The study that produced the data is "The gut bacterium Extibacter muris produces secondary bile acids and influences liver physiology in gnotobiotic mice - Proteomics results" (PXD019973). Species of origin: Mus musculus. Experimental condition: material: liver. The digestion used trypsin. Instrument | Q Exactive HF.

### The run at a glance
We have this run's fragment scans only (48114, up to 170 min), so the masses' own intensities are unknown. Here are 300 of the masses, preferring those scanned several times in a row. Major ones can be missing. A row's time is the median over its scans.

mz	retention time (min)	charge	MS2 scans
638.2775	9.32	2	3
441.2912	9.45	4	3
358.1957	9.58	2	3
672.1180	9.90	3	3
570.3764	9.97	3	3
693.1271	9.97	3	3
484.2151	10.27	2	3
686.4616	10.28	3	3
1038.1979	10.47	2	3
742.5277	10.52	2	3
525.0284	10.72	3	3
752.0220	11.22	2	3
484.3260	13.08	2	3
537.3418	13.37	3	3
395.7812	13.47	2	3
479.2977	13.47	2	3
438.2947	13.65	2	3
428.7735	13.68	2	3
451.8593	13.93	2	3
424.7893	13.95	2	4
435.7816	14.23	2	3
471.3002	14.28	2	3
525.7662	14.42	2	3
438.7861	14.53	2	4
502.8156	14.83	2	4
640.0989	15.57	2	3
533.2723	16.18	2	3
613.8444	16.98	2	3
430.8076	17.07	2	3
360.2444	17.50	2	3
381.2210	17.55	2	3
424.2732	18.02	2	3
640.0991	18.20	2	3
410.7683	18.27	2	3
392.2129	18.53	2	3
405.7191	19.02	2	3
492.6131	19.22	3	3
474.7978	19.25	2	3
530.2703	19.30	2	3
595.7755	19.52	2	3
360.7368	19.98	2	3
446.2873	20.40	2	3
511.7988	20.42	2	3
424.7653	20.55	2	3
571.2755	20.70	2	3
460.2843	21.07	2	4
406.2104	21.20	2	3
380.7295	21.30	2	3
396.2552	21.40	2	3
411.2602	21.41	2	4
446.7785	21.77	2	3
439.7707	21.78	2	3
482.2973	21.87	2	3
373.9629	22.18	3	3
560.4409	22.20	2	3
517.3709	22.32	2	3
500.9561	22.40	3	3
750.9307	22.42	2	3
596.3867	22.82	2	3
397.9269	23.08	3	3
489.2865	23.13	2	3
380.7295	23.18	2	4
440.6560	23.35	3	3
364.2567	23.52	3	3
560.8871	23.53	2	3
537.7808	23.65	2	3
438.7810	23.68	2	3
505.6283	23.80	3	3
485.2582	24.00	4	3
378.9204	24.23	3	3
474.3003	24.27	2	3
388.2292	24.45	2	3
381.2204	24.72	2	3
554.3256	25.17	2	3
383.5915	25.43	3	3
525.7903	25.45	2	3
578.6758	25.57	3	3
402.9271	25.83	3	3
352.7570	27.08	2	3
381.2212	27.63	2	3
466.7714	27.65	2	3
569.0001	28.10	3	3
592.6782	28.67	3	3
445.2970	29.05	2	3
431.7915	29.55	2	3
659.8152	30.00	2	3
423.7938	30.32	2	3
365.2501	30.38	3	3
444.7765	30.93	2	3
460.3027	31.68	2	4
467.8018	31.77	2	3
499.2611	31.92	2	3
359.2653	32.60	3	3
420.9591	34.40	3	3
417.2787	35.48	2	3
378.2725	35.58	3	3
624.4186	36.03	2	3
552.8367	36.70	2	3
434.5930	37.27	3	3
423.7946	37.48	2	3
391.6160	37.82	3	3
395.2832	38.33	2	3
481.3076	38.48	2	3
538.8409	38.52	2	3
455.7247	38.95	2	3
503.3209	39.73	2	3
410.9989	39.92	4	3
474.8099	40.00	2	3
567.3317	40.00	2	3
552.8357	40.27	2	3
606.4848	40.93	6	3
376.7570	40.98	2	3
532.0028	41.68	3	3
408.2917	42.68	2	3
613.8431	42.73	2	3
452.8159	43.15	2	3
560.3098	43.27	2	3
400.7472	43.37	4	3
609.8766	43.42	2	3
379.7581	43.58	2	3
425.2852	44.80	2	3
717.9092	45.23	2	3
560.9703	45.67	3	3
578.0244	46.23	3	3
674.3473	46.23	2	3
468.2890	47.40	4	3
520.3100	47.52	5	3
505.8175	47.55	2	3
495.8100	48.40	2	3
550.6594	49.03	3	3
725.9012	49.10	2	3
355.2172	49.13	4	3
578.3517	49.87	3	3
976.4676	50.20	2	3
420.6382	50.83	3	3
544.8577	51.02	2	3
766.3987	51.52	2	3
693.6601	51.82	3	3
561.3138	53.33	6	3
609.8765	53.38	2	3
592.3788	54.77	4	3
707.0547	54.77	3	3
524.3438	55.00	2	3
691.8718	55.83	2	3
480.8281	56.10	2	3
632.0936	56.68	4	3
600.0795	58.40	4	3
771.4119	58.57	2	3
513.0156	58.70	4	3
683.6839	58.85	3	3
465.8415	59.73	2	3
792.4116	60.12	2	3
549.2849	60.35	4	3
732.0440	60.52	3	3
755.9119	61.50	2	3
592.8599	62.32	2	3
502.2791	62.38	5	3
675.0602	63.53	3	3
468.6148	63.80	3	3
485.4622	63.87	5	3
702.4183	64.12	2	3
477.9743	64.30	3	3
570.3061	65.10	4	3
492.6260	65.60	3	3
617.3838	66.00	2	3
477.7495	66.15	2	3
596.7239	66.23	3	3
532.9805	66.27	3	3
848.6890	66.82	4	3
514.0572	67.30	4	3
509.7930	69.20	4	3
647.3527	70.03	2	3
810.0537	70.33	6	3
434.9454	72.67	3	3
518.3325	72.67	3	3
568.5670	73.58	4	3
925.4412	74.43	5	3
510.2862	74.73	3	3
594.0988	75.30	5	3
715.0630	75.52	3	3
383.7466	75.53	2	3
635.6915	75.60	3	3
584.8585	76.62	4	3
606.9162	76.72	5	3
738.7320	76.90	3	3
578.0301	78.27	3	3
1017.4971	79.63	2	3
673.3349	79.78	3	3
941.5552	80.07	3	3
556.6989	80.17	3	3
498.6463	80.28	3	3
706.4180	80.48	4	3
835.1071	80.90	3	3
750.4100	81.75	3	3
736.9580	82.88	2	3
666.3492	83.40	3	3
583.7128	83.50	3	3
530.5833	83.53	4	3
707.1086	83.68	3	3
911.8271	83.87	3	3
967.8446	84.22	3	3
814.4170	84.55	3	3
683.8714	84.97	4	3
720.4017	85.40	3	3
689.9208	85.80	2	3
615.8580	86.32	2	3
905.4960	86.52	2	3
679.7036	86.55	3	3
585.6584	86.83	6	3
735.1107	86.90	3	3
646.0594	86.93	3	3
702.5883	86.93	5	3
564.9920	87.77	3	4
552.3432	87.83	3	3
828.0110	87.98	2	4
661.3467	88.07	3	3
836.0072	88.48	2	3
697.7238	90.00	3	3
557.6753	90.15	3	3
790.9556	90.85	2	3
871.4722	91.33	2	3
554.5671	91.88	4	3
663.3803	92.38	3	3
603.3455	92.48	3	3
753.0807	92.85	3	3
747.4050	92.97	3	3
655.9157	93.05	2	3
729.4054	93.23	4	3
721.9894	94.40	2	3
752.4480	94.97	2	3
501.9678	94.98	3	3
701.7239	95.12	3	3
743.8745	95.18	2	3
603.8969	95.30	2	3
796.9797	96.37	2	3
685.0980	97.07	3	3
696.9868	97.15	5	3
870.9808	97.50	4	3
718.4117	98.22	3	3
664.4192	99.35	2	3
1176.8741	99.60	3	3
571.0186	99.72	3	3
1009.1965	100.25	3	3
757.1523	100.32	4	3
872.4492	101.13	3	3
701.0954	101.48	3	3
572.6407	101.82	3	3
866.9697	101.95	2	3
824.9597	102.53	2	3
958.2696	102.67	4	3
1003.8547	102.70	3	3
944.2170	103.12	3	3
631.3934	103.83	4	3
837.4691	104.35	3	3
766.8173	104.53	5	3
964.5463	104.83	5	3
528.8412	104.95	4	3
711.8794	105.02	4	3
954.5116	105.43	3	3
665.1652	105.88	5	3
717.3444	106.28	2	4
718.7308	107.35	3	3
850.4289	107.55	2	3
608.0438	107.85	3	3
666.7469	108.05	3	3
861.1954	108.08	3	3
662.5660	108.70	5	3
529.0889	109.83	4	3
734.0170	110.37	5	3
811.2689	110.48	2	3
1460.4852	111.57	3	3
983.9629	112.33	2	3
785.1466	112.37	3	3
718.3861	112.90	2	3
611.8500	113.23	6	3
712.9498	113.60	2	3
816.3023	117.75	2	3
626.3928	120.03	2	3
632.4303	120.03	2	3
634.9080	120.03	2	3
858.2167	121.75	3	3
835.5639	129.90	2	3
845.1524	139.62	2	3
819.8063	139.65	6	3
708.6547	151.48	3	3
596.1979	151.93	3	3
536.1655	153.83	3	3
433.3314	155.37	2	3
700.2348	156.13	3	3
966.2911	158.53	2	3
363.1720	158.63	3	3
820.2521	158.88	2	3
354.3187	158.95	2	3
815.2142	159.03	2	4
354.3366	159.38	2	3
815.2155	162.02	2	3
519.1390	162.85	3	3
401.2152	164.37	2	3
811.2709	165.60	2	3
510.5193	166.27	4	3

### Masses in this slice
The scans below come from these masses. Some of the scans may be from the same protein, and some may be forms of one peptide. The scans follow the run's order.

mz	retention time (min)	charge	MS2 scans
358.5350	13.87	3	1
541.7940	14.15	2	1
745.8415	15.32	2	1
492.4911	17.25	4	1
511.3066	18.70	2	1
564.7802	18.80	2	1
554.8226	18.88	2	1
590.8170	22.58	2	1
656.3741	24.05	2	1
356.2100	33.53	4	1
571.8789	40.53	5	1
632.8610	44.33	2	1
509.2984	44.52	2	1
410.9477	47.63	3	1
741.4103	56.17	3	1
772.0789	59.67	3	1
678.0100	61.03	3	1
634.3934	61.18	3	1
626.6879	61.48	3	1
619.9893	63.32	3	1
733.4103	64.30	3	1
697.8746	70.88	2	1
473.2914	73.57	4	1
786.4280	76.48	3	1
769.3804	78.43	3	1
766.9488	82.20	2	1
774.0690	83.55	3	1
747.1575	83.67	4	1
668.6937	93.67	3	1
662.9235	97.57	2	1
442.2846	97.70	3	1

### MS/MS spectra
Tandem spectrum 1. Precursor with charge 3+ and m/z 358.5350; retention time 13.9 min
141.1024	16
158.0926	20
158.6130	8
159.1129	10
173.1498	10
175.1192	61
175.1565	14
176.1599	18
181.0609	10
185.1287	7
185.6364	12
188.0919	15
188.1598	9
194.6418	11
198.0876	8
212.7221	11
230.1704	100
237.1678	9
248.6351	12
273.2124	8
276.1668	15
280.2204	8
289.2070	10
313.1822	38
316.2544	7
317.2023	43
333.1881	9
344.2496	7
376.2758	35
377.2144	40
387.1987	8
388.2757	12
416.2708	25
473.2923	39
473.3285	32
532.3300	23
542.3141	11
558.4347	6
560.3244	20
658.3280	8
Fragment ions:
158.0926 → y1-NH3
175.1192 → y1
230.1704 → whole tag
248.6351 → y4-H2O^2
276.1668 → y2
289.2070 → a1
317.2023 → b1
377.2144 → y3
388.2757 → a2
416.2708 → b2
473.2923 → b3
532.3300 → a4
542.3141 → b4-H2O
560.3244 → b4
658.3280 → y6
Best match: (+229.16)-SVGSHTTR
Match probability: 0.99
Source protein: Cdc42 effector protein 4 (Cdc42ep4, Q9JM96)

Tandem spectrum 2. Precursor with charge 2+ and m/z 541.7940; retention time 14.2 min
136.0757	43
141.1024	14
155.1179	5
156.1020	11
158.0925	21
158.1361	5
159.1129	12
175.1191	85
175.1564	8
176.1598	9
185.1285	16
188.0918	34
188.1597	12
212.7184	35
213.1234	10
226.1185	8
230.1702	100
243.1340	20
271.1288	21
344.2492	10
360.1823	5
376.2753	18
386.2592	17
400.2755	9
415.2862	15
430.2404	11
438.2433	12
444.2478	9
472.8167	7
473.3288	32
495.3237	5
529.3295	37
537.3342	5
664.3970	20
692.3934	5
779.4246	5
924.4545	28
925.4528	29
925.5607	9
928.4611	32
Fragment ions:
136.0757 → imm(Y)
158.0925 → y1-NH3
175.1191 → y1
230.1702 → whole tag
415.2862 → b2
529.3295 → b3
664.3970 → a4
692.3934 → b4
779.4246 → b5
Best match: K(+229.16)GNYSER
Match probability: 0.70
Source protein: Histone H2A type 1-B (H2ac4, C0HKE1) (or a close relative), if the peptide is right

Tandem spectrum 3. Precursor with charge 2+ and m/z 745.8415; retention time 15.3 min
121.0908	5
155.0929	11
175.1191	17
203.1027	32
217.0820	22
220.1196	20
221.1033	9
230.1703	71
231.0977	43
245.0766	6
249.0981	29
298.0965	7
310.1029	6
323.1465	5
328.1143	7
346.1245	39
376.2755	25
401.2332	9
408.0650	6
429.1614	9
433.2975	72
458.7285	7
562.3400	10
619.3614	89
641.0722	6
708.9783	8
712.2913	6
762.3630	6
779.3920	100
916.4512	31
Fragment ions:
203.1027 → a2
217.0820 → int(DT)
230.1703 → whole tag
231.0977 → b2
245.0766 → int(ED)
298.0965 → int(HC(+57.02))
328.1143 → b3-H2O
346.1245 → b3
376.2755 → y1
429.1614 → b4-H2O
433.2975 → y2
458.7285 → y6^2
562.3400 → y3
619.3614 → y4
712.2913 → b6
762.3630 → y5-NH3
779.3920 → y5
916.4512 → y6
Best match: TEDTQHC(+57.02)GEGK(+229.16)
Match probability: 0.99
Source protein: Sodium-coupled neutral amino acid transporter 3 (Slc38a3, Q9DCP2)

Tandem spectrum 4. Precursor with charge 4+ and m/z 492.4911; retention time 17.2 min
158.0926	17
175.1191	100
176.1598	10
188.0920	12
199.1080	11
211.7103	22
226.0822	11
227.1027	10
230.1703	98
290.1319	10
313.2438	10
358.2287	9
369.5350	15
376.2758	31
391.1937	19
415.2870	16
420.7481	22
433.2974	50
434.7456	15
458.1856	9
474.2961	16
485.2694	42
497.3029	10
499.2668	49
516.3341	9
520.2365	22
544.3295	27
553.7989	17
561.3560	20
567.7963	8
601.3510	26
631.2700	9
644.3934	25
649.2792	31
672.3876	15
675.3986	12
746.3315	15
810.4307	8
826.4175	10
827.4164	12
Fragment ions:
158.0926 → y1-NH3
175.1191 → y1
230.1703 → whole tag
358.2287 → b1
391.1937 → y3
434.7456 → b5^2
497.3029 → b2-NH3
499.2668 → b6^2
520.2365 → y4
567.7963 → b7^2
631.2700 → y5-H2O
649.2792 → y5
746.3315 → y6
Best match: (+229.16)-QRPQEEHSPEESER
Match probability: 0.99
Source protein: Large ribosomal subunit protein mL40 (Mrpl40, Q9Z2Q5)

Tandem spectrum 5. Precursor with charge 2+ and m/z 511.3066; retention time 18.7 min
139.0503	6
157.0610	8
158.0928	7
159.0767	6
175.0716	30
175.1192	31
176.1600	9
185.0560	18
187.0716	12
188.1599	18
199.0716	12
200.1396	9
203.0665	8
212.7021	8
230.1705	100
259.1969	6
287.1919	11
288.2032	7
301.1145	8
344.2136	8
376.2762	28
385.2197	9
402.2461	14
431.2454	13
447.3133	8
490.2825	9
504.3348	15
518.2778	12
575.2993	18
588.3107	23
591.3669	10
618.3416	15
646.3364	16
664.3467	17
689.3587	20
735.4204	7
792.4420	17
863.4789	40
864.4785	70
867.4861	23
Fragment ions:
230.1705 → whole tag
259.1969 → a1
287.1919 → b1
344.2136 → b2
376.2762 → y1
431.2454 → b3
447.3133 → y2
490.2825 → a4
504.3348 → y3
518.2778 → b4
575.2993 → b5
591.3669 → y4
618.3416 → a6
646.3364 → b6
735.4204 → y6
Best match: (+229.16)-GGSSGAK(+229.16)
Match probability: 0.99
Source protein: Large ribosomal subunit protein uL14 (Rpl23, P62830)

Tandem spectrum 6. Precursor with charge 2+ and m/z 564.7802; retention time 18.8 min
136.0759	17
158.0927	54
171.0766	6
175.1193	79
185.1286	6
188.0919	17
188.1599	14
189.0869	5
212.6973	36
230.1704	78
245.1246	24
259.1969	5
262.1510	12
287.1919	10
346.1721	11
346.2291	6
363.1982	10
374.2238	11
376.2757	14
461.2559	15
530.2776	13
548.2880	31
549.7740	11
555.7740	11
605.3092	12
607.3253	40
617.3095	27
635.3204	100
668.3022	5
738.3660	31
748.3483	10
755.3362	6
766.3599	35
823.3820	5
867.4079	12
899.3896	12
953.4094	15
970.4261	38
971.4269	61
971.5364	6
Fragment ions:
158.0927 → y1-NH3
171.0766 → int(TS-H2O)
175.1193 → y1
189.0869 → int(TS)
230.1704 → whole tag
245.1246 → y2-NH3
259.1969 → a1
262.1510 → y2
287.1919 → b1
346.1721 → y3-NH3
346.2291 → a2
363.1982 → y3
374.2238 → b2
461.2559 → b3
530.2776 → b4-H2O
548.2880 → b4
555.7740 → precursor-H2O^2
607.3253 → a5
617.3095 → b5-H2O
635.3204 → b5
668.3022 → y6
738.3660 → a6
748.3483 → b6-H2O
755.3362 → y7
766.3599 → b6
867.4079 → b7
Best match: (+229.16)-GSSSSMTSR
Match probability: 0.99
Source protein: Desmin (Des, P31001)

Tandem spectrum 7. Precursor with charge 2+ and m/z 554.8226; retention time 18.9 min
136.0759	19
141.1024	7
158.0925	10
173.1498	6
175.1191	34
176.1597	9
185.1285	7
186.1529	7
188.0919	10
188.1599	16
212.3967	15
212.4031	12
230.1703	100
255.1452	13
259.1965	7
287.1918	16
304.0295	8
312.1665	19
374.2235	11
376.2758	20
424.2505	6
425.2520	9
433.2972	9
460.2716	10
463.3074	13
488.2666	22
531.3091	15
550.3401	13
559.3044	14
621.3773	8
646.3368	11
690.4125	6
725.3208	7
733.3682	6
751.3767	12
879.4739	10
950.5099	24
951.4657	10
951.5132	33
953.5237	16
Fragment ions:
230.1703 → whole tag
259.1965 → a1
287.1918 → b1
374.2235 → b2
376.2758 → y1
460.2716 → a3
463.3074 → y2
488.2666 → b3
531.3091 → a4
550.3401 → y3
559.3044 → b4
621.3773 → y4
646.3368 → b5
733.3682 → b6
Best match: (+229.16)-GSNASSK(+229.16)
Match probability: 0.99
Source protein: Peroxisomal 2,4-dienoyl-CoA reductase [(3E)-enoyl-CoA-producing] (Decr2, Q9WV68)

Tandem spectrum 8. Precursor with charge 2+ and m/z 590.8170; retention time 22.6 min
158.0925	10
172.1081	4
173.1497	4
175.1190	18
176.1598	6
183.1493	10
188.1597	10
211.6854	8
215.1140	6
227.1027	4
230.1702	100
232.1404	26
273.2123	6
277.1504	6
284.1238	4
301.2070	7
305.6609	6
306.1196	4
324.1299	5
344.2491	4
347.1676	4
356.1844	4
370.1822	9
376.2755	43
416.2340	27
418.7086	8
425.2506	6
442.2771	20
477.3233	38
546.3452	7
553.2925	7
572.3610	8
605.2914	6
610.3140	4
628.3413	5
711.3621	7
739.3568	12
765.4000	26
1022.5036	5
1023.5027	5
Fragment ions:
158.0925 → y1-NH3
175.1190 → y1
215.1140 → y2-NH3
227.1027 → int(EP)
230.1702 → whole tag
232.1404 → y2
273.2123 → a1
284.1238 → int(GEP)
301.2070 → b1
305.6609 → b4^2
306.1196 → int(HGE-H2O)
324.1299 → int(HGE)
370.1822 → b5^2
416.2340 → b2
418.7086 → b6^2
425.2506 → y4-NH3
442.2771 → y4
553.2925 → b3
610.3140 → b4
628.3413 → y6
711.3621 → a5
739.3568 → b5
765.4000 → y7
Best match: (+229.16)-ADHGEPIGR
Match probability: 0.99
Source protein: Heat shock protein HSP 90-beta (Hsp90ab1, P11499)

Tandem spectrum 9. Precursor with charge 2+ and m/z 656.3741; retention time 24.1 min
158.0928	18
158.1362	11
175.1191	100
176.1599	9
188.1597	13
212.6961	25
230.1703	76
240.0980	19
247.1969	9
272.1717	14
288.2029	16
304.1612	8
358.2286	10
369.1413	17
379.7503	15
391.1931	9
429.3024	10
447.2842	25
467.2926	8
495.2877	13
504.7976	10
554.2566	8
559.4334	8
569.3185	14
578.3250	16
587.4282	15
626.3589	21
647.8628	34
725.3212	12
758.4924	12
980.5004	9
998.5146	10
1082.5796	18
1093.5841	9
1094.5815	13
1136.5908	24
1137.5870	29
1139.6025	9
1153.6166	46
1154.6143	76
Fragment ions:
158.0928 → y1-NH3
175.1191 → y1
230.1703 → whole tag
304.1612 → y2
391.1931 → y3
504.7976 → b5^2
554.2566 → y4
559.4334 → a1
569.3185 → b6^2
587.4282 → b1
647.8628 → precursor-NH3^2
725.3212 → y6
758.4924 → b3
Best match: (+229.16)-K(+229.16)GNYSER
Match probability: 0.99
Source protein: Histone H2A type 1-B (H2ac4, C0HKE1) (or a close relative)

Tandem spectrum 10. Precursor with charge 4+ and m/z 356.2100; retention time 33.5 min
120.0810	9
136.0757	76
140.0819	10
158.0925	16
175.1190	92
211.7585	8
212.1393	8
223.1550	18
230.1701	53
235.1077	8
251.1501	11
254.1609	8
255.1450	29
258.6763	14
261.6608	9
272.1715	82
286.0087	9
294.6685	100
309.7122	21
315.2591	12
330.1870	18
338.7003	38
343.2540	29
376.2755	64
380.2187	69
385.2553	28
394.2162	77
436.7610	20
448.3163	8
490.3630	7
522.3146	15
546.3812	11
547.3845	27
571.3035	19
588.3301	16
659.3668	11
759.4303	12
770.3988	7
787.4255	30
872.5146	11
Fragment ions:
158.0925 → y1-NH3
175.1190 → y1
223.1550 → int(IH-CO)
230.1701 → whole tag
251.1501 → int(IH)
254.1609 → y2-H2O
255.1450 → y2-NH3
261.6608 → y4^2
272.1715 → y2
294.6685 → b3^2
330.1870 → b4^2
385.2553 → y3
394.2162 → b5^2
522.3146 → y4
571.3035 → b3-NH3
588.3301 → b3
659.3668 → b4
759.4303 → a5
770.3988 → b5-NH3
787.4255 → b5
Best match: (+229.16)-RSDAQIHIPR
Match probability: 0.99
Source protein: Alpha-1-antitrypsin 1-4 (Serpina1d, Q00897)

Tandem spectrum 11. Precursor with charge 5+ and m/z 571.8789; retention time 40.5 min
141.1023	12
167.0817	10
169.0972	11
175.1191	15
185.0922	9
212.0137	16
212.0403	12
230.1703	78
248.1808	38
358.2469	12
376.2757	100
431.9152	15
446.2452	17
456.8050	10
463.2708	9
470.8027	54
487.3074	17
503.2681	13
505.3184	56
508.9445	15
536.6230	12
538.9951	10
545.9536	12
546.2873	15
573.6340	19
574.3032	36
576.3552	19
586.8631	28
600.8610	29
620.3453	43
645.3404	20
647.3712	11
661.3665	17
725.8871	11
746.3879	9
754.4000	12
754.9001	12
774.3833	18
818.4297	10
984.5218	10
Fragment ions:
230.1703 → whole tag
376.2757 → y1
446.2452 → b2
487.3074 → y2-H2O
505.3184 → y2
574.3032 → b3
576.3552 → y3
645.3404 → b4
746.3879 → a5
774.3833 → b5
Best match: (+229.16)-SEQAEPPAAADTHEAGDQNEAEK(+229.16) isolated at M+2
Match probability: 0.90
Source protein: Na(+)/H(+) exchange regulatory cofactor NHE-RF1 (Nherf1, P70441)

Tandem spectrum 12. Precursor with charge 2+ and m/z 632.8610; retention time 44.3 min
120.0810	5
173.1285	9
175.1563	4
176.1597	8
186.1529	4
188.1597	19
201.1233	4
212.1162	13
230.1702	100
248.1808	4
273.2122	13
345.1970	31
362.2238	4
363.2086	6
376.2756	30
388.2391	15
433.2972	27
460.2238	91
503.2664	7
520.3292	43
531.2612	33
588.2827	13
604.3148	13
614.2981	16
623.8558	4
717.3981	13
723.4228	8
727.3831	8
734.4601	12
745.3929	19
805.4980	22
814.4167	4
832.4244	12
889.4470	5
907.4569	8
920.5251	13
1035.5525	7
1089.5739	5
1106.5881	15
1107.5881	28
Fragment ions:
173.1285 → int(LS-CO)
201.1233 → int(LS)
230.1702 → whole tag
345.1970 → b1
376.2756 → y1
433.2972 → y2
460.2238 → b2
503.2664 → a3
520.3292 → y3
531.2612 → b3
614.2981 → b4-H2O
623.8558 → precursor-H2O^2
717.3981 → a5
727.3831 → b5-H2O
734.4601 → y5
745.3929 → b5
805.4980 → y6
814.4167 → b6-H2O
832.4244 → b6
889.4470 → b7
920.5251 → y7
Best match: (+229.16)-DDATLSGK(+229.16)
Match probability: 0.99
Source protein: 28 kDa heat- and acid-stable phosphoprotein (Pdap1, Q3UHX2)

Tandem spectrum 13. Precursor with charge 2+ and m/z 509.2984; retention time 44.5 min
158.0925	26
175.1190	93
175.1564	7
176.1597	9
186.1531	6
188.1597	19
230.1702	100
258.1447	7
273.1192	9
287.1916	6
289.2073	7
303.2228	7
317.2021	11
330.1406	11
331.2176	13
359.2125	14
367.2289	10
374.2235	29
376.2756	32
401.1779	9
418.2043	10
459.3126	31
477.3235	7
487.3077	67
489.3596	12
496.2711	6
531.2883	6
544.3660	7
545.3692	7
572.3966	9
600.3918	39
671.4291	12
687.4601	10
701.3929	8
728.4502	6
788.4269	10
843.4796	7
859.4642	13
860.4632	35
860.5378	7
Fragment ions:
158.0925 → y1-NH3
175.1190 → y1
230.1702 → whole tag
273.1192 → y2-NH3
289.2073 → a1
317.2021 → b1
330.1406 → y3-NH3
374.2235 → b2
401.1779 → y4-NH3
418.2043 → y4
459.3126 → a3
487.3077 → b3
531.2883 → y5
572.3966 → a4
600.3918 → b4
671.4291 → b5
701.3929 → y7
728.4502 → b6
843.4796 → b7
Best match: (+229.16)-SGLLAGDR
Match probability: 0.99
Source protein: Na(+)/H(+) exchange regulatory cofactor NHE-RF1 (Nherf1, P70441)

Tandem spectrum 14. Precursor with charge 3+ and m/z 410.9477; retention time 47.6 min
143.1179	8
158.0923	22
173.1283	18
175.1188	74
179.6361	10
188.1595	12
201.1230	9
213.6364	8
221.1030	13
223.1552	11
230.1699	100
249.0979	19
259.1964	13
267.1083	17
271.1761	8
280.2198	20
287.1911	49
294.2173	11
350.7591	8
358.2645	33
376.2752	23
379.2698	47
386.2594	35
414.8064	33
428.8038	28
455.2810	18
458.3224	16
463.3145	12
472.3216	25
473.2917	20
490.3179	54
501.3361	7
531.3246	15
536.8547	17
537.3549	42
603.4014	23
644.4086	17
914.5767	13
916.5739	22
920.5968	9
Fragment ions:
158.0923 → y1-NH3
175.1188 → y1
230.1699 → whole tag
271.1761 → y2-NH3
294.2173 → b1^2
350.7591 → b2^2
379.2698 → b3^2
428.8038 → b4^2
463.3145 → b5-H2O^2
472.3216 → b5^2
531.3246 → y5
644.4086 → y6
Best match: (+229.16)-K(+229.16)LGVSIR
Match probability: 0.99
Source protein: Na(+)/H(+) exchange regulatory cofactor NHE-RF1 (Nherf1, P70441)

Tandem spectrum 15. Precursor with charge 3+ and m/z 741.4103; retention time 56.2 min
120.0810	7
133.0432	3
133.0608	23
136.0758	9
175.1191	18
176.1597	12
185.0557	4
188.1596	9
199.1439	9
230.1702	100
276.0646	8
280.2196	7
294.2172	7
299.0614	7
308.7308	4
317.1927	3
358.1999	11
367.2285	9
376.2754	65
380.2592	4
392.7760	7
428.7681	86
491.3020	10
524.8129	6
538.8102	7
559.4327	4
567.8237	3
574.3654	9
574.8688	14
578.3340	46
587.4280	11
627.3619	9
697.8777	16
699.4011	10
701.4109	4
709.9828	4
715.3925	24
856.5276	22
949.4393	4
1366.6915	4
Fragment ions:
120.0810 → imm(F)
136.0758 → imm(Y)
230.1702 → whole tag
294.2172 → b1^2
358.1999 → y4^2
376.2754 → y1
428.7681 → b4^2
491.3020 → y2
538.8102 → b6^2
559.4327 → a1
578.3340 → y3
587.4280 → b1
697.8777 → b9^2
715.3925 → y4
856.5276 → b4
1366.6915 → y10
Best match: (+229.16)-K(+229.16)GPN(+0.98)GYGFNLHSDK(+229.16)
Match probability: 0.99
Source protein: Na(+)/H(+) exchange regulatory cofactor NHE-RF1 (Nherf1, P70441)

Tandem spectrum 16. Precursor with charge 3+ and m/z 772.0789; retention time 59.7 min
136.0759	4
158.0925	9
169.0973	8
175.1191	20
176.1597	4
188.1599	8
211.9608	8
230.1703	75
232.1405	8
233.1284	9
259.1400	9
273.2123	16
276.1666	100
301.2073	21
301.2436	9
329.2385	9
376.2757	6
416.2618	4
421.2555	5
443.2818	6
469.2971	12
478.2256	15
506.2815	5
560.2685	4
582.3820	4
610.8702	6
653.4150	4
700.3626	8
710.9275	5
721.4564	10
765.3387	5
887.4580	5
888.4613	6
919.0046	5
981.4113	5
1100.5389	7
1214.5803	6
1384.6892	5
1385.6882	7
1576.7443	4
Fragment ions:
158.0925 → y1-NH3
169.0973 → int(PA)
175.1191 → y1
230.1703 → whole tag
259.1400 → y2-NH3
273.2123 → a1
276.1666 → y2
301.2073 → b1
469.2971 → b3
478.2256 → y4
582.3820 → b4
610.8702 → b11^2
710.9275 → b13^2
721.4564 → b5-NH3
765.3387 → y7
919.0046 → b17^2
981.4113 → y9
1576.7443 → y16
Best match: (+229.16)-APAIRPGGTLGLSETADSDTR
Match probability: 0.99
Source protein: 182 kDa tankyrase-1-binding protein (Tnks1bp1, P58871)

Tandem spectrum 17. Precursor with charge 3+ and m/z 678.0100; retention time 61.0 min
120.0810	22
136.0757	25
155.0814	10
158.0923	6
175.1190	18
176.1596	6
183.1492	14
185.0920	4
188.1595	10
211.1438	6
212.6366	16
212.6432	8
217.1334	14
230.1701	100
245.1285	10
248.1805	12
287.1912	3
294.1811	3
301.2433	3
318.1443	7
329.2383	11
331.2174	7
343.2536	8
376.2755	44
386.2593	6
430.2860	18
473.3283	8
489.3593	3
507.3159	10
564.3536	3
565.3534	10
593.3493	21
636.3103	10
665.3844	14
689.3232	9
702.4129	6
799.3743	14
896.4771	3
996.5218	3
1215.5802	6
Fragment ions:
120.0810 → imm(F)
136.0757 → imm(Y)
158.0923 → y1-NH3
175.1190 → y1
230.1701 → whole tag
301.2433 → a1
318.1443 → int(PGY)
329.2383 → b1
430.2860 → b2
565.3534 → a3
593.3493 → b3
636.3103 → y5
799.3743 → y6
896.4771 → b6-H2O
1215.5802 → y10
Best match: (+229.16)-VTYHSPGYVYGQFER
Match probability: 0.99
Source protein: MLV-related proviral Env polyprotein (P10404)

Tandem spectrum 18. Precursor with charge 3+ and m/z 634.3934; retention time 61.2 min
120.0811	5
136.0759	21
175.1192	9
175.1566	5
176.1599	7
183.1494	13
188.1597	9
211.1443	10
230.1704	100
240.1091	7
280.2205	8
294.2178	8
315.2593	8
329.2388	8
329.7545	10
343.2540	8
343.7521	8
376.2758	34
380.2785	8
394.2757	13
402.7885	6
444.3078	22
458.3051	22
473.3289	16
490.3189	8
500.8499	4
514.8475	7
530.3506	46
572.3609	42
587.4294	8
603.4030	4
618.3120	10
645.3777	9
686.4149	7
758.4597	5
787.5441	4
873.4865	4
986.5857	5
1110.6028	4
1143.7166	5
Fragment ions:
230.1704 → whole tag
294.2178 → b1^2
343.7521 → b2^2
376.2758 → y1
394.2757 → b3^2
458.3051 → b4^2
473.3289 → y2
514.8475 → b5^2
530.3506 → y3
572.3609 → b6^2
587.4294 → b1
645.3777 → y4
686.4149 → b8^2
758.4597 → y5
787.5441 → b3
873.4865 → y6
1143.7166 → b6
Best match: (+229.16)-K(+229.16)VTQLDLDGPK(+229.16)
Match probability: 0.99
Source protein: 28 kDa heat- and acid-stable phosphoprotein (Pdap1, Q3UHX2)

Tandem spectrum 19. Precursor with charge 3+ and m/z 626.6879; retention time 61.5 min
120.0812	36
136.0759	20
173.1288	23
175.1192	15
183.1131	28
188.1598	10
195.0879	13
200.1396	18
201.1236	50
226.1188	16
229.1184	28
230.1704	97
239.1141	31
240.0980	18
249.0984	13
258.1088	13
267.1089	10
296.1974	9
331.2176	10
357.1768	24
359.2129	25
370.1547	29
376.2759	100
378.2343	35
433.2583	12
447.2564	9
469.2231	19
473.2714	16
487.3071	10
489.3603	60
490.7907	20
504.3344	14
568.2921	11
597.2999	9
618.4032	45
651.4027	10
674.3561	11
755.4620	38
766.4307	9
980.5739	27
Fragment ions:
201.1236 → a2
226.1188 → int(PQ)
229.1184 → b2
230.1704 → whole tag
239.1141 → int(HE-CO)
240.0980 → int(EQ-H2O)
249.0984 → int(HE-H2O)
258.1088 → int(EQ)
267.1089 → int(HE)
357.1768 → b3
376.2759 → y1
378.2343 → y4^2
433.2583 → y5-H2O^2
489.3603 → y2
490.7907 → y6^2
618.4032 → y3
755.4620 → y4
980.5739 → y6
Best match: VEQVLSLEPQHELK(+229.16)
Match probability: 0.99
Source protein: Vesicle-associated membrane protein-associated protein B (Vapb, Q9QY76)

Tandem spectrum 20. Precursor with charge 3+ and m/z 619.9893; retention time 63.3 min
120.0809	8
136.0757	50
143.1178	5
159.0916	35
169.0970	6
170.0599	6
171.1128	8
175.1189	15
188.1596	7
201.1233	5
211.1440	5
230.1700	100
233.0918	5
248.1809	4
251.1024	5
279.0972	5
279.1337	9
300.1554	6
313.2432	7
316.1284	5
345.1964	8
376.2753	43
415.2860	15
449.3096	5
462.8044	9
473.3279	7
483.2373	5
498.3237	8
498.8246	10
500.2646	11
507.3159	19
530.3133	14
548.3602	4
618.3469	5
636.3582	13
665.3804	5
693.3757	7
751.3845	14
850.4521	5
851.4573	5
Fragment ions:
136.0757 → imm(Y)
159.0916 → imm(W)
230.1700 → whole tag
251.1024 → a2
279.0972 → b2
376.2753 → y1
507.3159 → y2
530.3133 → int(DGK(+229.16))
618.3469 → y3-H2O
636.3582 → y3
665.3804 → a4
693.3757 → b4
751.3845 → y4
850.4521 → y5
851.4573 → y5 iso1
Best match: YDGK(+229.16)WEVDEMK(+229.16)
Match probability: 0.99
Source protein: Calnexin (Canx, P35564)

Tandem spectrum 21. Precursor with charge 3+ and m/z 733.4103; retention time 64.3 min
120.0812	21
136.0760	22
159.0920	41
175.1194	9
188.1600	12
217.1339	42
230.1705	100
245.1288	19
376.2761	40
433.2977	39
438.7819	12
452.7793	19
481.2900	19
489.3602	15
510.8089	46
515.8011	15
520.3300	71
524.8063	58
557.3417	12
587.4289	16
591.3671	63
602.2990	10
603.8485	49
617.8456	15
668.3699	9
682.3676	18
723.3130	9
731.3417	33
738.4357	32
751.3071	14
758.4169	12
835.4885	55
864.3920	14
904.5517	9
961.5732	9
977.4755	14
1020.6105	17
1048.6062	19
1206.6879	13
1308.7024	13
Fragment ions:
120.0812 → imm(F)
159.0920 → imm(W)
217.1339 → int(PF-CO)
230.1705 → whole tag
245.1288 → int(PF)
376.2761 → y1
433.2977 → y2
452.7793 → b4^2
481.2900 → b5^2
515.8011 → b6-H2O^2
520.3300 → y3
524.8063 → b6^2
587.4289 → b1
591.3671 → y4
617.8456 → b7^2
682.3676 → b8^2
738.4357 → y5
835.4885 → y6
904.5517 → b4
961.5732 → b5
1020.6105 → a6
1048.6062 → b6
Best match: (+229.16)-K(+229.16)TSEGSWEPFASGK(+229.16)
Match probability: 0.99
Source protein: Transthyretin (Ttr, P07309)

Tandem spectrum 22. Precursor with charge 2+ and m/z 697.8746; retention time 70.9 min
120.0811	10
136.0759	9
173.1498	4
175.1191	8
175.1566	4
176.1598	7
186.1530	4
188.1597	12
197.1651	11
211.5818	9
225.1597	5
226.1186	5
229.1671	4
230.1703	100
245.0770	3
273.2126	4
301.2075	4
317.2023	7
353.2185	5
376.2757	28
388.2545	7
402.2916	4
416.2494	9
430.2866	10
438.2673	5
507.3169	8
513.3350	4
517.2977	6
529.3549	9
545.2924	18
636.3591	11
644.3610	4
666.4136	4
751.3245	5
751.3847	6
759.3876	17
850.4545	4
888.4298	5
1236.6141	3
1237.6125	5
Compared with scan 20, the neutral mass is about 463.21 Da lighter. Recurring here: that scan's y1, y2, y3, y4 and y5.
Fragment ions:
230.1703 → whole tag
376.2757 → y1
388.2545 → a1
416.2494 → b1
507.3169 → y2
517.2977 → a2
545.2924 → b2
636.3591 → y3
644.3610 → b3
751.3847 → y4
759.3876 → b4
850.4545 → y5
888.4298 → b5
Best match: (+229.16)-WEVDEMK(+229.16)
Match probability: 0.99
Source protein: Calnexin (Canx, P35564)

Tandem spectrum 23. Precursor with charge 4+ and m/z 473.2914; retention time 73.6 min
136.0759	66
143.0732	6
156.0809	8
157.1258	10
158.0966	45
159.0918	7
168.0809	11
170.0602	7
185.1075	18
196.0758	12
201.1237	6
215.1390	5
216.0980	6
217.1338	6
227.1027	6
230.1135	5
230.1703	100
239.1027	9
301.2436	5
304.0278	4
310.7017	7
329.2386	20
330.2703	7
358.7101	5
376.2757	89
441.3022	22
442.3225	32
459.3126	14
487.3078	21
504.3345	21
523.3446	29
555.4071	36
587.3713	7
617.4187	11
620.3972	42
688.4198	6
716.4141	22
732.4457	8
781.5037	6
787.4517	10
Fragment ions:
230.1703 → whole tag
310.7017 → y3^2
330.2703 → a1
358.7101 → b4^2
376.2757 → y1
441.3022 → b2-H2O
459.3126 → b2
523.3446 → y2
587.3713 → b3
620.3972 → y3
688.4198 → a4
716.4141 → b4
Best match: K(+229.16)TQEILSQLPFK(+229.16)
Match probability: 0.85
Other possibilities: (+229.16)-KTQEILSQLPFK(+229.16) (confidence 0.05)
Too few site-determining ions to place the modification firmly.
Source protein: Glutaredoxin-1 (Glrx, Q9QUH0)

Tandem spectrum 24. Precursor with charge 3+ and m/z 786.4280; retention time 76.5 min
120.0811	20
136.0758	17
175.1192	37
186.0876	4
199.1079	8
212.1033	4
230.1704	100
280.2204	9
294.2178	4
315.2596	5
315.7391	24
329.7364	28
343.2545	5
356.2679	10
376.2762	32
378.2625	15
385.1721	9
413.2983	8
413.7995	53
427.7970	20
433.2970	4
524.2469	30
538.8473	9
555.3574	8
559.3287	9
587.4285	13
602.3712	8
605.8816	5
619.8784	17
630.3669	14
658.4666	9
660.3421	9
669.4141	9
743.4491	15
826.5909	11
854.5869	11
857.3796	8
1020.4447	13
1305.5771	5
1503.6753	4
Fragment ions:
120.0811 → imm(F)
136.0758 → imm(Y)
175.1192 → y1
199.1079 → int(PT)
230.1704 → whole tag
294.2178 → b1^2
329.7364 → b2^2
378.2625 → b3^2
385.1721 → int(PTGE)
427.7970 → b4^2
524.2469 → y4
555.3574 → b7^2
587.4285 → b1
619.8784 → b8^2
658.4666 → b2
669.4141 → b9^2
826.5909 → a4
854.5869 → b4
857.3796 → y7
1020.4447 → y8
1305.5771 → y11
1503.6753 → y13
Best match: (+229.16)-K(+229.16)APVPTGEVYFADSFDR
Match probability: 0.90
Source protein: Calnexin (Canx, P35564)

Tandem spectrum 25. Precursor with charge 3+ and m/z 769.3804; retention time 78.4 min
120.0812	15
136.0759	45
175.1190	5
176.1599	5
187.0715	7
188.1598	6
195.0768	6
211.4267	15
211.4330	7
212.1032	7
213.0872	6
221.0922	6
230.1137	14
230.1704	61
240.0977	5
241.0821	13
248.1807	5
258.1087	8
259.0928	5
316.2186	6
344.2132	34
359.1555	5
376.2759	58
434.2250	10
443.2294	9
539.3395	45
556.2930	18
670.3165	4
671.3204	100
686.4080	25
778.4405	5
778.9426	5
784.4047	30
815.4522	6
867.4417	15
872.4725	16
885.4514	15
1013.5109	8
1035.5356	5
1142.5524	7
Fragment ions:
120.0812 → imm(F)
136.0759 → imm(Y)
187.0715 → int(GE)
212.1032 → int(TQ-H2O)
213.0872 → int(PD)
221.0922 → int(YG)
230.1137 → int(TQ)
230.1704 → whole tag
240.0977 → int(QE-H2O)
241.0821 → int(EE-H2O)
258.1087 → int(QE)
259.0928 → int(EE)
316.2186 → a1
344.2132 → b1
359.1555 → int(TQE)
376.2759 → y1
539.3395 → y2
556.2930 → b3
671.3204 → b4
686.4080 → y3
784.4047 → b5
815.4522 → y4
867.4417 → b6-H2O
872.4725 → y5
885.4514 → b6
1013.5109 → b7
1035.5356 → y6
1142.5524 → b8
Best match: (+229.16)-NPDDITQEEYGEFYK(+229.16)
Match probability: 0.99
Source protein: Heat shock protein HSP 90-beta (Hsp90ab1, P11499)

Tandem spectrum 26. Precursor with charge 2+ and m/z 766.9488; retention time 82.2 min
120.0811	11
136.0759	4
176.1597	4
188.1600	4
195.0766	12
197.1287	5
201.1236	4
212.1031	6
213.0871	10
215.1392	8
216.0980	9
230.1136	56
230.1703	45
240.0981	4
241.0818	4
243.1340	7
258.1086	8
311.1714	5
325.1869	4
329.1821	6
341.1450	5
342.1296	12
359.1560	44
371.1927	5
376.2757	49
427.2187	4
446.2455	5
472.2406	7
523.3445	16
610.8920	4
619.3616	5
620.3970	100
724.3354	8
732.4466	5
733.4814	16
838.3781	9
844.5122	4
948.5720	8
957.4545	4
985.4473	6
Compared with scan 23, this peptide measures about 357.25 Da lighter. The peaks in common include that scan's y1, y2 and y3. Shifted by that mass: scan 23's b3 to 230.1136 (b2 here), b4 to 359.1560 (b3 here).
Fragment ions:
120.0811 → imm(F)
201.1236 → int(LS)
212.1031 → b2-H2O
213.0871 → b2-NH3
215.1392 → int(EI-CO)
216.0980 → int(SQ)
230.1136 → b2
230.1703 → whole tag
240.0981 → int(QE-H2O)
243.1340 → int(EI)
258.1086 → int(QE)
311.1714 → int(LSQ-H2O)
329.1821 → int(LSQ)
341.1450 → b3-H2O
342.1296 → b3-NH3
359.1560 → b3
371.1927 → int(QEI)
376.2757 → y1
472.2406 → b4
523.3445 → y2
620.3970 → y3
733.4814 → y4
844.5122 → y5-NH3
948.5720 → y6
Best match: TQEILSQLPFK(+229.16)
Match probability: 0.99
Source protein: Glutaredoxin-1 (Glrx, Q9QUH0)

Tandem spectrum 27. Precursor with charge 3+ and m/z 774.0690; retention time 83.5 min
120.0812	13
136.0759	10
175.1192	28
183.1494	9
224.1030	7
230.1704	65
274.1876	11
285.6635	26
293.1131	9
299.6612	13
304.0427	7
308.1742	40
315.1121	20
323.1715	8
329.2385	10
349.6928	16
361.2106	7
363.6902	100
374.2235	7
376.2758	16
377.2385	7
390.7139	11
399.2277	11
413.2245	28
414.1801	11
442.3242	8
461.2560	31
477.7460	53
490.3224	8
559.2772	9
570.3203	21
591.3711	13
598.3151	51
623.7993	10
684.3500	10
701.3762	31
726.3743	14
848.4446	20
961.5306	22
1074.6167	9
Fragment ions:
120.0812 → imm(F)
136.0759 → imm(Y)
175.1192 → y1
230.1704 → whole tag
293.1131 → int(EY)
299.6612 → b4^2
315.1121 → int(PGC(+57.02))
363.6902 → b5^2
374.2235 → b2
413.2245 → b6^2
414.1801 → int(PGC(+57.02)V)
461.2560 → b3
477.7460 → b7^2
559.2772 → b8^2
570.3203 → a4
598.3151 → b4
623.7993 → b9^2
684.3500 → y6-NH3
701.3762 → y6
726.3743 → b5
848.4446 → y7
961.5306 → y8
1074.6167 → y9
Best match: (+229.16)-GSSHQVEYEILFPGC(+57.02)VLR
Match probability: 0.99
Source protein: SEC14-like protein 2 (Sec14l2, Q99J08)

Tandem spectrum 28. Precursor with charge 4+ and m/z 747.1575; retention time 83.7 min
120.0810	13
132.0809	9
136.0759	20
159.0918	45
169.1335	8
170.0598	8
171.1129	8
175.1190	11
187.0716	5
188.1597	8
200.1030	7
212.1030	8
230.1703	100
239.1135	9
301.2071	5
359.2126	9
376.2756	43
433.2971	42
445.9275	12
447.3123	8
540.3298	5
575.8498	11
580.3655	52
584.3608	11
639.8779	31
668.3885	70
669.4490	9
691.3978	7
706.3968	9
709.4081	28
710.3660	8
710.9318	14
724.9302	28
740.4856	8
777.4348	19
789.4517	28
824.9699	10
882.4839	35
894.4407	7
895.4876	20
Fragment ions:
120.0810 → imm(F)
159.0918 → imm(W)
171.1129 → int(LG)
187.0716 → int(AD)
200.1030 → int(AQ)
230.1703 → whole tag
301.2071 → b1
376.2756 → y1
433.2971 → y2
540.3298 → b9^2
575.8498 → b10^2
580.3655 → y3
639.8779 → b11^2
668.3885 → b12^2
691.3978 → y4-H2O
709.4081 → y4
724.9302 → b13^2
789.4517 → b14^2
824.9699 → b15^2
882.4839 → b16^2
895.4876 → y5
Best match: (+229.16)-AVGRPAQLGAQGLEADAQQWEFGK(+229.16)
Match probability: 0.99
Source protein: 182 kDa tankyrase-1-binding protein (Tnks1bp1, P58871)

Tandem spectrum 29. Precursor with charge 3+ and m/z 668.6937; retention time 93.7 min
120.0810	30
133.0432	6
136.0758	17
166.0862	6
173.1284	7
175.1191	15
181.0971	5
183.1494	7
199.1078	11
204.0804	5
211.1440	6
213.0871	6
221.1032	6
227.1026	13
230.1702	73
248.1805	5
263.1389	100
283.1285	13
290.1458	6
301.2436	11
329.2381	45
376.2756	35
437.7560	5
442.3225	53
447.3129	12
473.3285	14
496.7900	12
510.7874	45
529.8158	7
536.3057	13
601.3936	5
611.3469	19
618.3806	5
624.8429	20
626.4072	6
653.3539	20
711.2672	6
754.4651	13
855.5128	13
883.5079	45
Fragment ions:
120.0810 → imm(F)
166.0862 → y1
183.1494 → int(IP-CO)
199.1078 → int(PE-CO)
211.1440 → int(IP)
227.1026 → int(PE)
230.1702 → whole tag
263.1389 → y2
301.2436 → a1
329.2381 → b1
442.3225 → b2
510.7874 → b7^2
624.8429 → b9^2
626.4072 → b4
653.3539 → b10^2
754.4651 → b5
855.5128 → a6
883.5079 → b6
Best match: (+229.16)-VIPSQEHLDGPLPEPF
Match probability: 0.99
Source protein: Na(+)/H(+) exchange regulatory cofactor NHE-RF1 (Nherf1, P70441)

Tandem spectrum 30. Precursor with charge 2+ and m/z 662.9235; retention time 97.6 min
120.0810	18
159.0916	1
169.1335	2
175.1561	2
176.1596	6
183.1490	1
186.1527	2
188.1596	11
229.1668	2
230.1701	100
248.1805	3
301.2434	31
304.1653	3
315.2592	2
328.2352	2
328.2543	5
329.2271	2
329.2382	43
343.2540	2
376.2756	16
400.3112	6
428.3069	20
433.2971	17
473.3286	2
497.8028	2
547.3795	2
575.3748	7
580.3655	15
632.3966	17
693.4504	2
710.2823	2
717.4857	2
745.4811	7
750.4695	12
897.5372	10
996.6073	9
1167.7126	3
Fragment ions:
120.0810 → imm(F)
230.1701 → whole tag
301.2434 → a1
304.1653 → int(VFG)
329.2382 → b1
376.2756 → y1
400.3112 → a2
428.3069 → b2
433.2971 → y2
547.3795 → a3
575.3748 → b3
580.3655 → y3
632.3966 → b4
693.4504 → y4
717.4857 → a5
745.4811 → b5
750.4695 → y5
897.5372 → y6
996.6073 → y7
Best match: (+229.16)-VVFGLFGK(+229.16)
Match probability: 0.99
Source protein: Peptidyl-prolyl cis-trans isomerase B (Ppib, P24369)

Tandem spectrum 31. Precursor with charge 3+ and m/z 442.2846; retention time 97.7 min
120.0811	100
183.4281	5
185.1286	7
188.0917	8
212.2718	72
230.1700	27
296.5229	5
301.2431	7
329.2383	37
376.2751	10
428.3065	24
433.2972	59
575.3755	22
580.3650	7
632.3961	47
The same neutral mass as scan 30, in a different charge state and at about the same time. The peaks in common include that scan's b1, b2, b3, b4, y1, y2 and y3.
Fragment ions:
120.0811 → imm(F)
230.1700 → whole tag
301.2431 → a1
329.2383 → b1
376.2751 → y1
428.3065 → b2
433.2972 → y2
575.3755 → b3
580.3650 → y3
632.3961 → b4
Best match: (+229.16)-VVFGLFGK(+229.16)
Match probability: 0.99
Source protein: Peptidyl-prolyl cis-trans isomerase B (Ppib, P24369)

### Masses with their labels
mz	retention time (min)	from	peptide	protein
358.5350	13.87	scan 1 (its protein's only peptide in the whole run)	(+229.16)-SVGSHTTR	Cdc42ep4 (rests on one peptide)
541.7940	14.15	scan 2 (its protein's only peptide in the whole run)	K(+229.16)GNYSER (uncertain)	H2ac4 (or a close relative), if the peptide is right (rests on one peptide)
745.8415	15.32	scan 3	TEDTQHC(+57.02)GEGK(+229.16)	Slc38a3
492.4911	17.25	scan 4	(+229.16)-QRPQEEHSPEESER	Mrpl40
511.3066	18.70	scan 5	(+229.16)-GGSSGAK(+229.16)	Rpl23
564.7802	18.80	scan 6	(+229.16)-GSSSSMTSR	Des
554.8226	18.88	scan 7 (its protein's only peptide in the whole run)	(+229.16)-GSNASSK(+229.16)	Decr2 (rests on one peptide)
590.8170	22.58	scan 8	(+229.16)-ADHGEPIGR	Hsp90ab1
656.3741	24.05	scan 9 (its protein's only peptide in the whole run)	(+229.16)-K(+229.16)GNYSER	H2ac4 (or a close relative) (rests on one peptide)
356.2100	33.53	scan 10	(+229.16)-RSDAQIHIPR	Serpina1d
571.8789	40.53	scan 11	(+229.16)-SEQAEPPAAADTHEAGDQNEAEK(+229.16) isolated at M+2	Nherf1
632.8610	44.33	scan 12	(+229.16)-DDATLSGK(+229.16)	Pdap1
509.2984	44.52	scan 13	(+229.16)-SGLLAGDR	Nherf1
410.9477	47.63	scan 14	(+229.16)-K(+229.16)LGVSIR	Nherf1
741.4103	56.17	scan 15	(+229.16)-K(+229.16)GPN(+0.98)GYGFNLHSDK(+229.16)	Nherf1
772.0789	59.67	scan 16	(+229.16)-APAIRPGGTLGLSETADSDTR	Tnks1bp1
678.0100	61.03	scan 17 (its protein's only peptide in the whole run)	(+229.16)-VTYHSPGYVYGQFER	MLV-related proviral Env polyprotein (P10404) (rests on one peptide)
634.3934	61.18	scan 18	(+229.16)-K(+229.16)VTQLDLDGPK(+229.16)	Pdap1
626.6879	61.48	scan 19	VEQVLSLEPQHELK(+229.16)	Vapb
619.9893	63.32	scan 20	YDGK(+229.16)WEVDEMK(+229.16)	Canx
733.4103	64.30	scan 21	(+229.16)-K(+229.16)TSEGSWEPFASGK(+229.16)	Ttr
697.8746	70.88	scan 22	(+229.16)-WEVDEMK(+229.16)	Canx
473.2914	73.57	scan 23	K(+229.16)TQEILSQLPFK(+229.16) (site uncertain)	Glrx
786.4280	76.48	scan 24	(+229.16)-K(+229.16)APVPTGEVYFADSFDR	Canx
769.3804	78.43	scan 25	(+229.16)-NPDDITQEEYGEFYK(+229.16)	Hsp90ab1
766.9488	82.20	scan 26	TQEILSQLPFK(+229.16)	Glrx
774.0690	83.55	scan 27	(+229.16)-GSSHQVEYEILFPGC(+57.02)VLR	Sec14l2
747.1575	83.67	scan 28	(+229.16)-AVGRPAQLGAQGLEADAQQWEFGK(+229.16)	Tnks1bp1
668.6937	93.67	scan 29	(+229.16)-VIPSQEHLDGPLPEPF	Nherf1
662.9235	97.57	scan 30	(+229.16)-VVFGLFGK(+229.16)	Ppib
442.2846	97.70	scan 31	(+229.16)-VVFGLFGK(+229.16)	Ppib

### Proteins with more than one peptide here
- Scans 8 and 25: 2 peptides of Heat shock protein HSP 90-beta (Hsp90ab1, P11499). These scans cover residues 169-177 and 292-306 of its 724 residues.
- Scans 11, 13, 14, 15 and 29: 5 peptides of Na(+)/H(+) exchange regulatory cofactor NHE-RF1 (Nherf1, P70441). These scans cover residues 51-58, 101-107, 117-139, 154-167 and 239-254 of its 355 residues.
- Scans 12 and 18: 2 peptides of 28 kDa heat- and acid-stable phosphoprotein (Pdap1, Q3UHX2). These scans cover residues 95-105 and 165-172 of its 181 residues.
- Scans 16 and 28: 2 peptides of 182 kDa tankyrase-1-binding protein (Tnks1bp1, P58871). These scans cover residues 819-842 and 1576-1596 of its 1720 residues.
- Scans 20, 22 and 24: 3 peptides of Calnexin (Canx, P35564). These scans cover residues 62-78 and 101-111 of its 591 residues.
- Scans 23 and 26: 2 peptides of Glutaredoxin-1 (Glrx, Q9QUH0). These scans cover residues 28-39 of its 107 residues.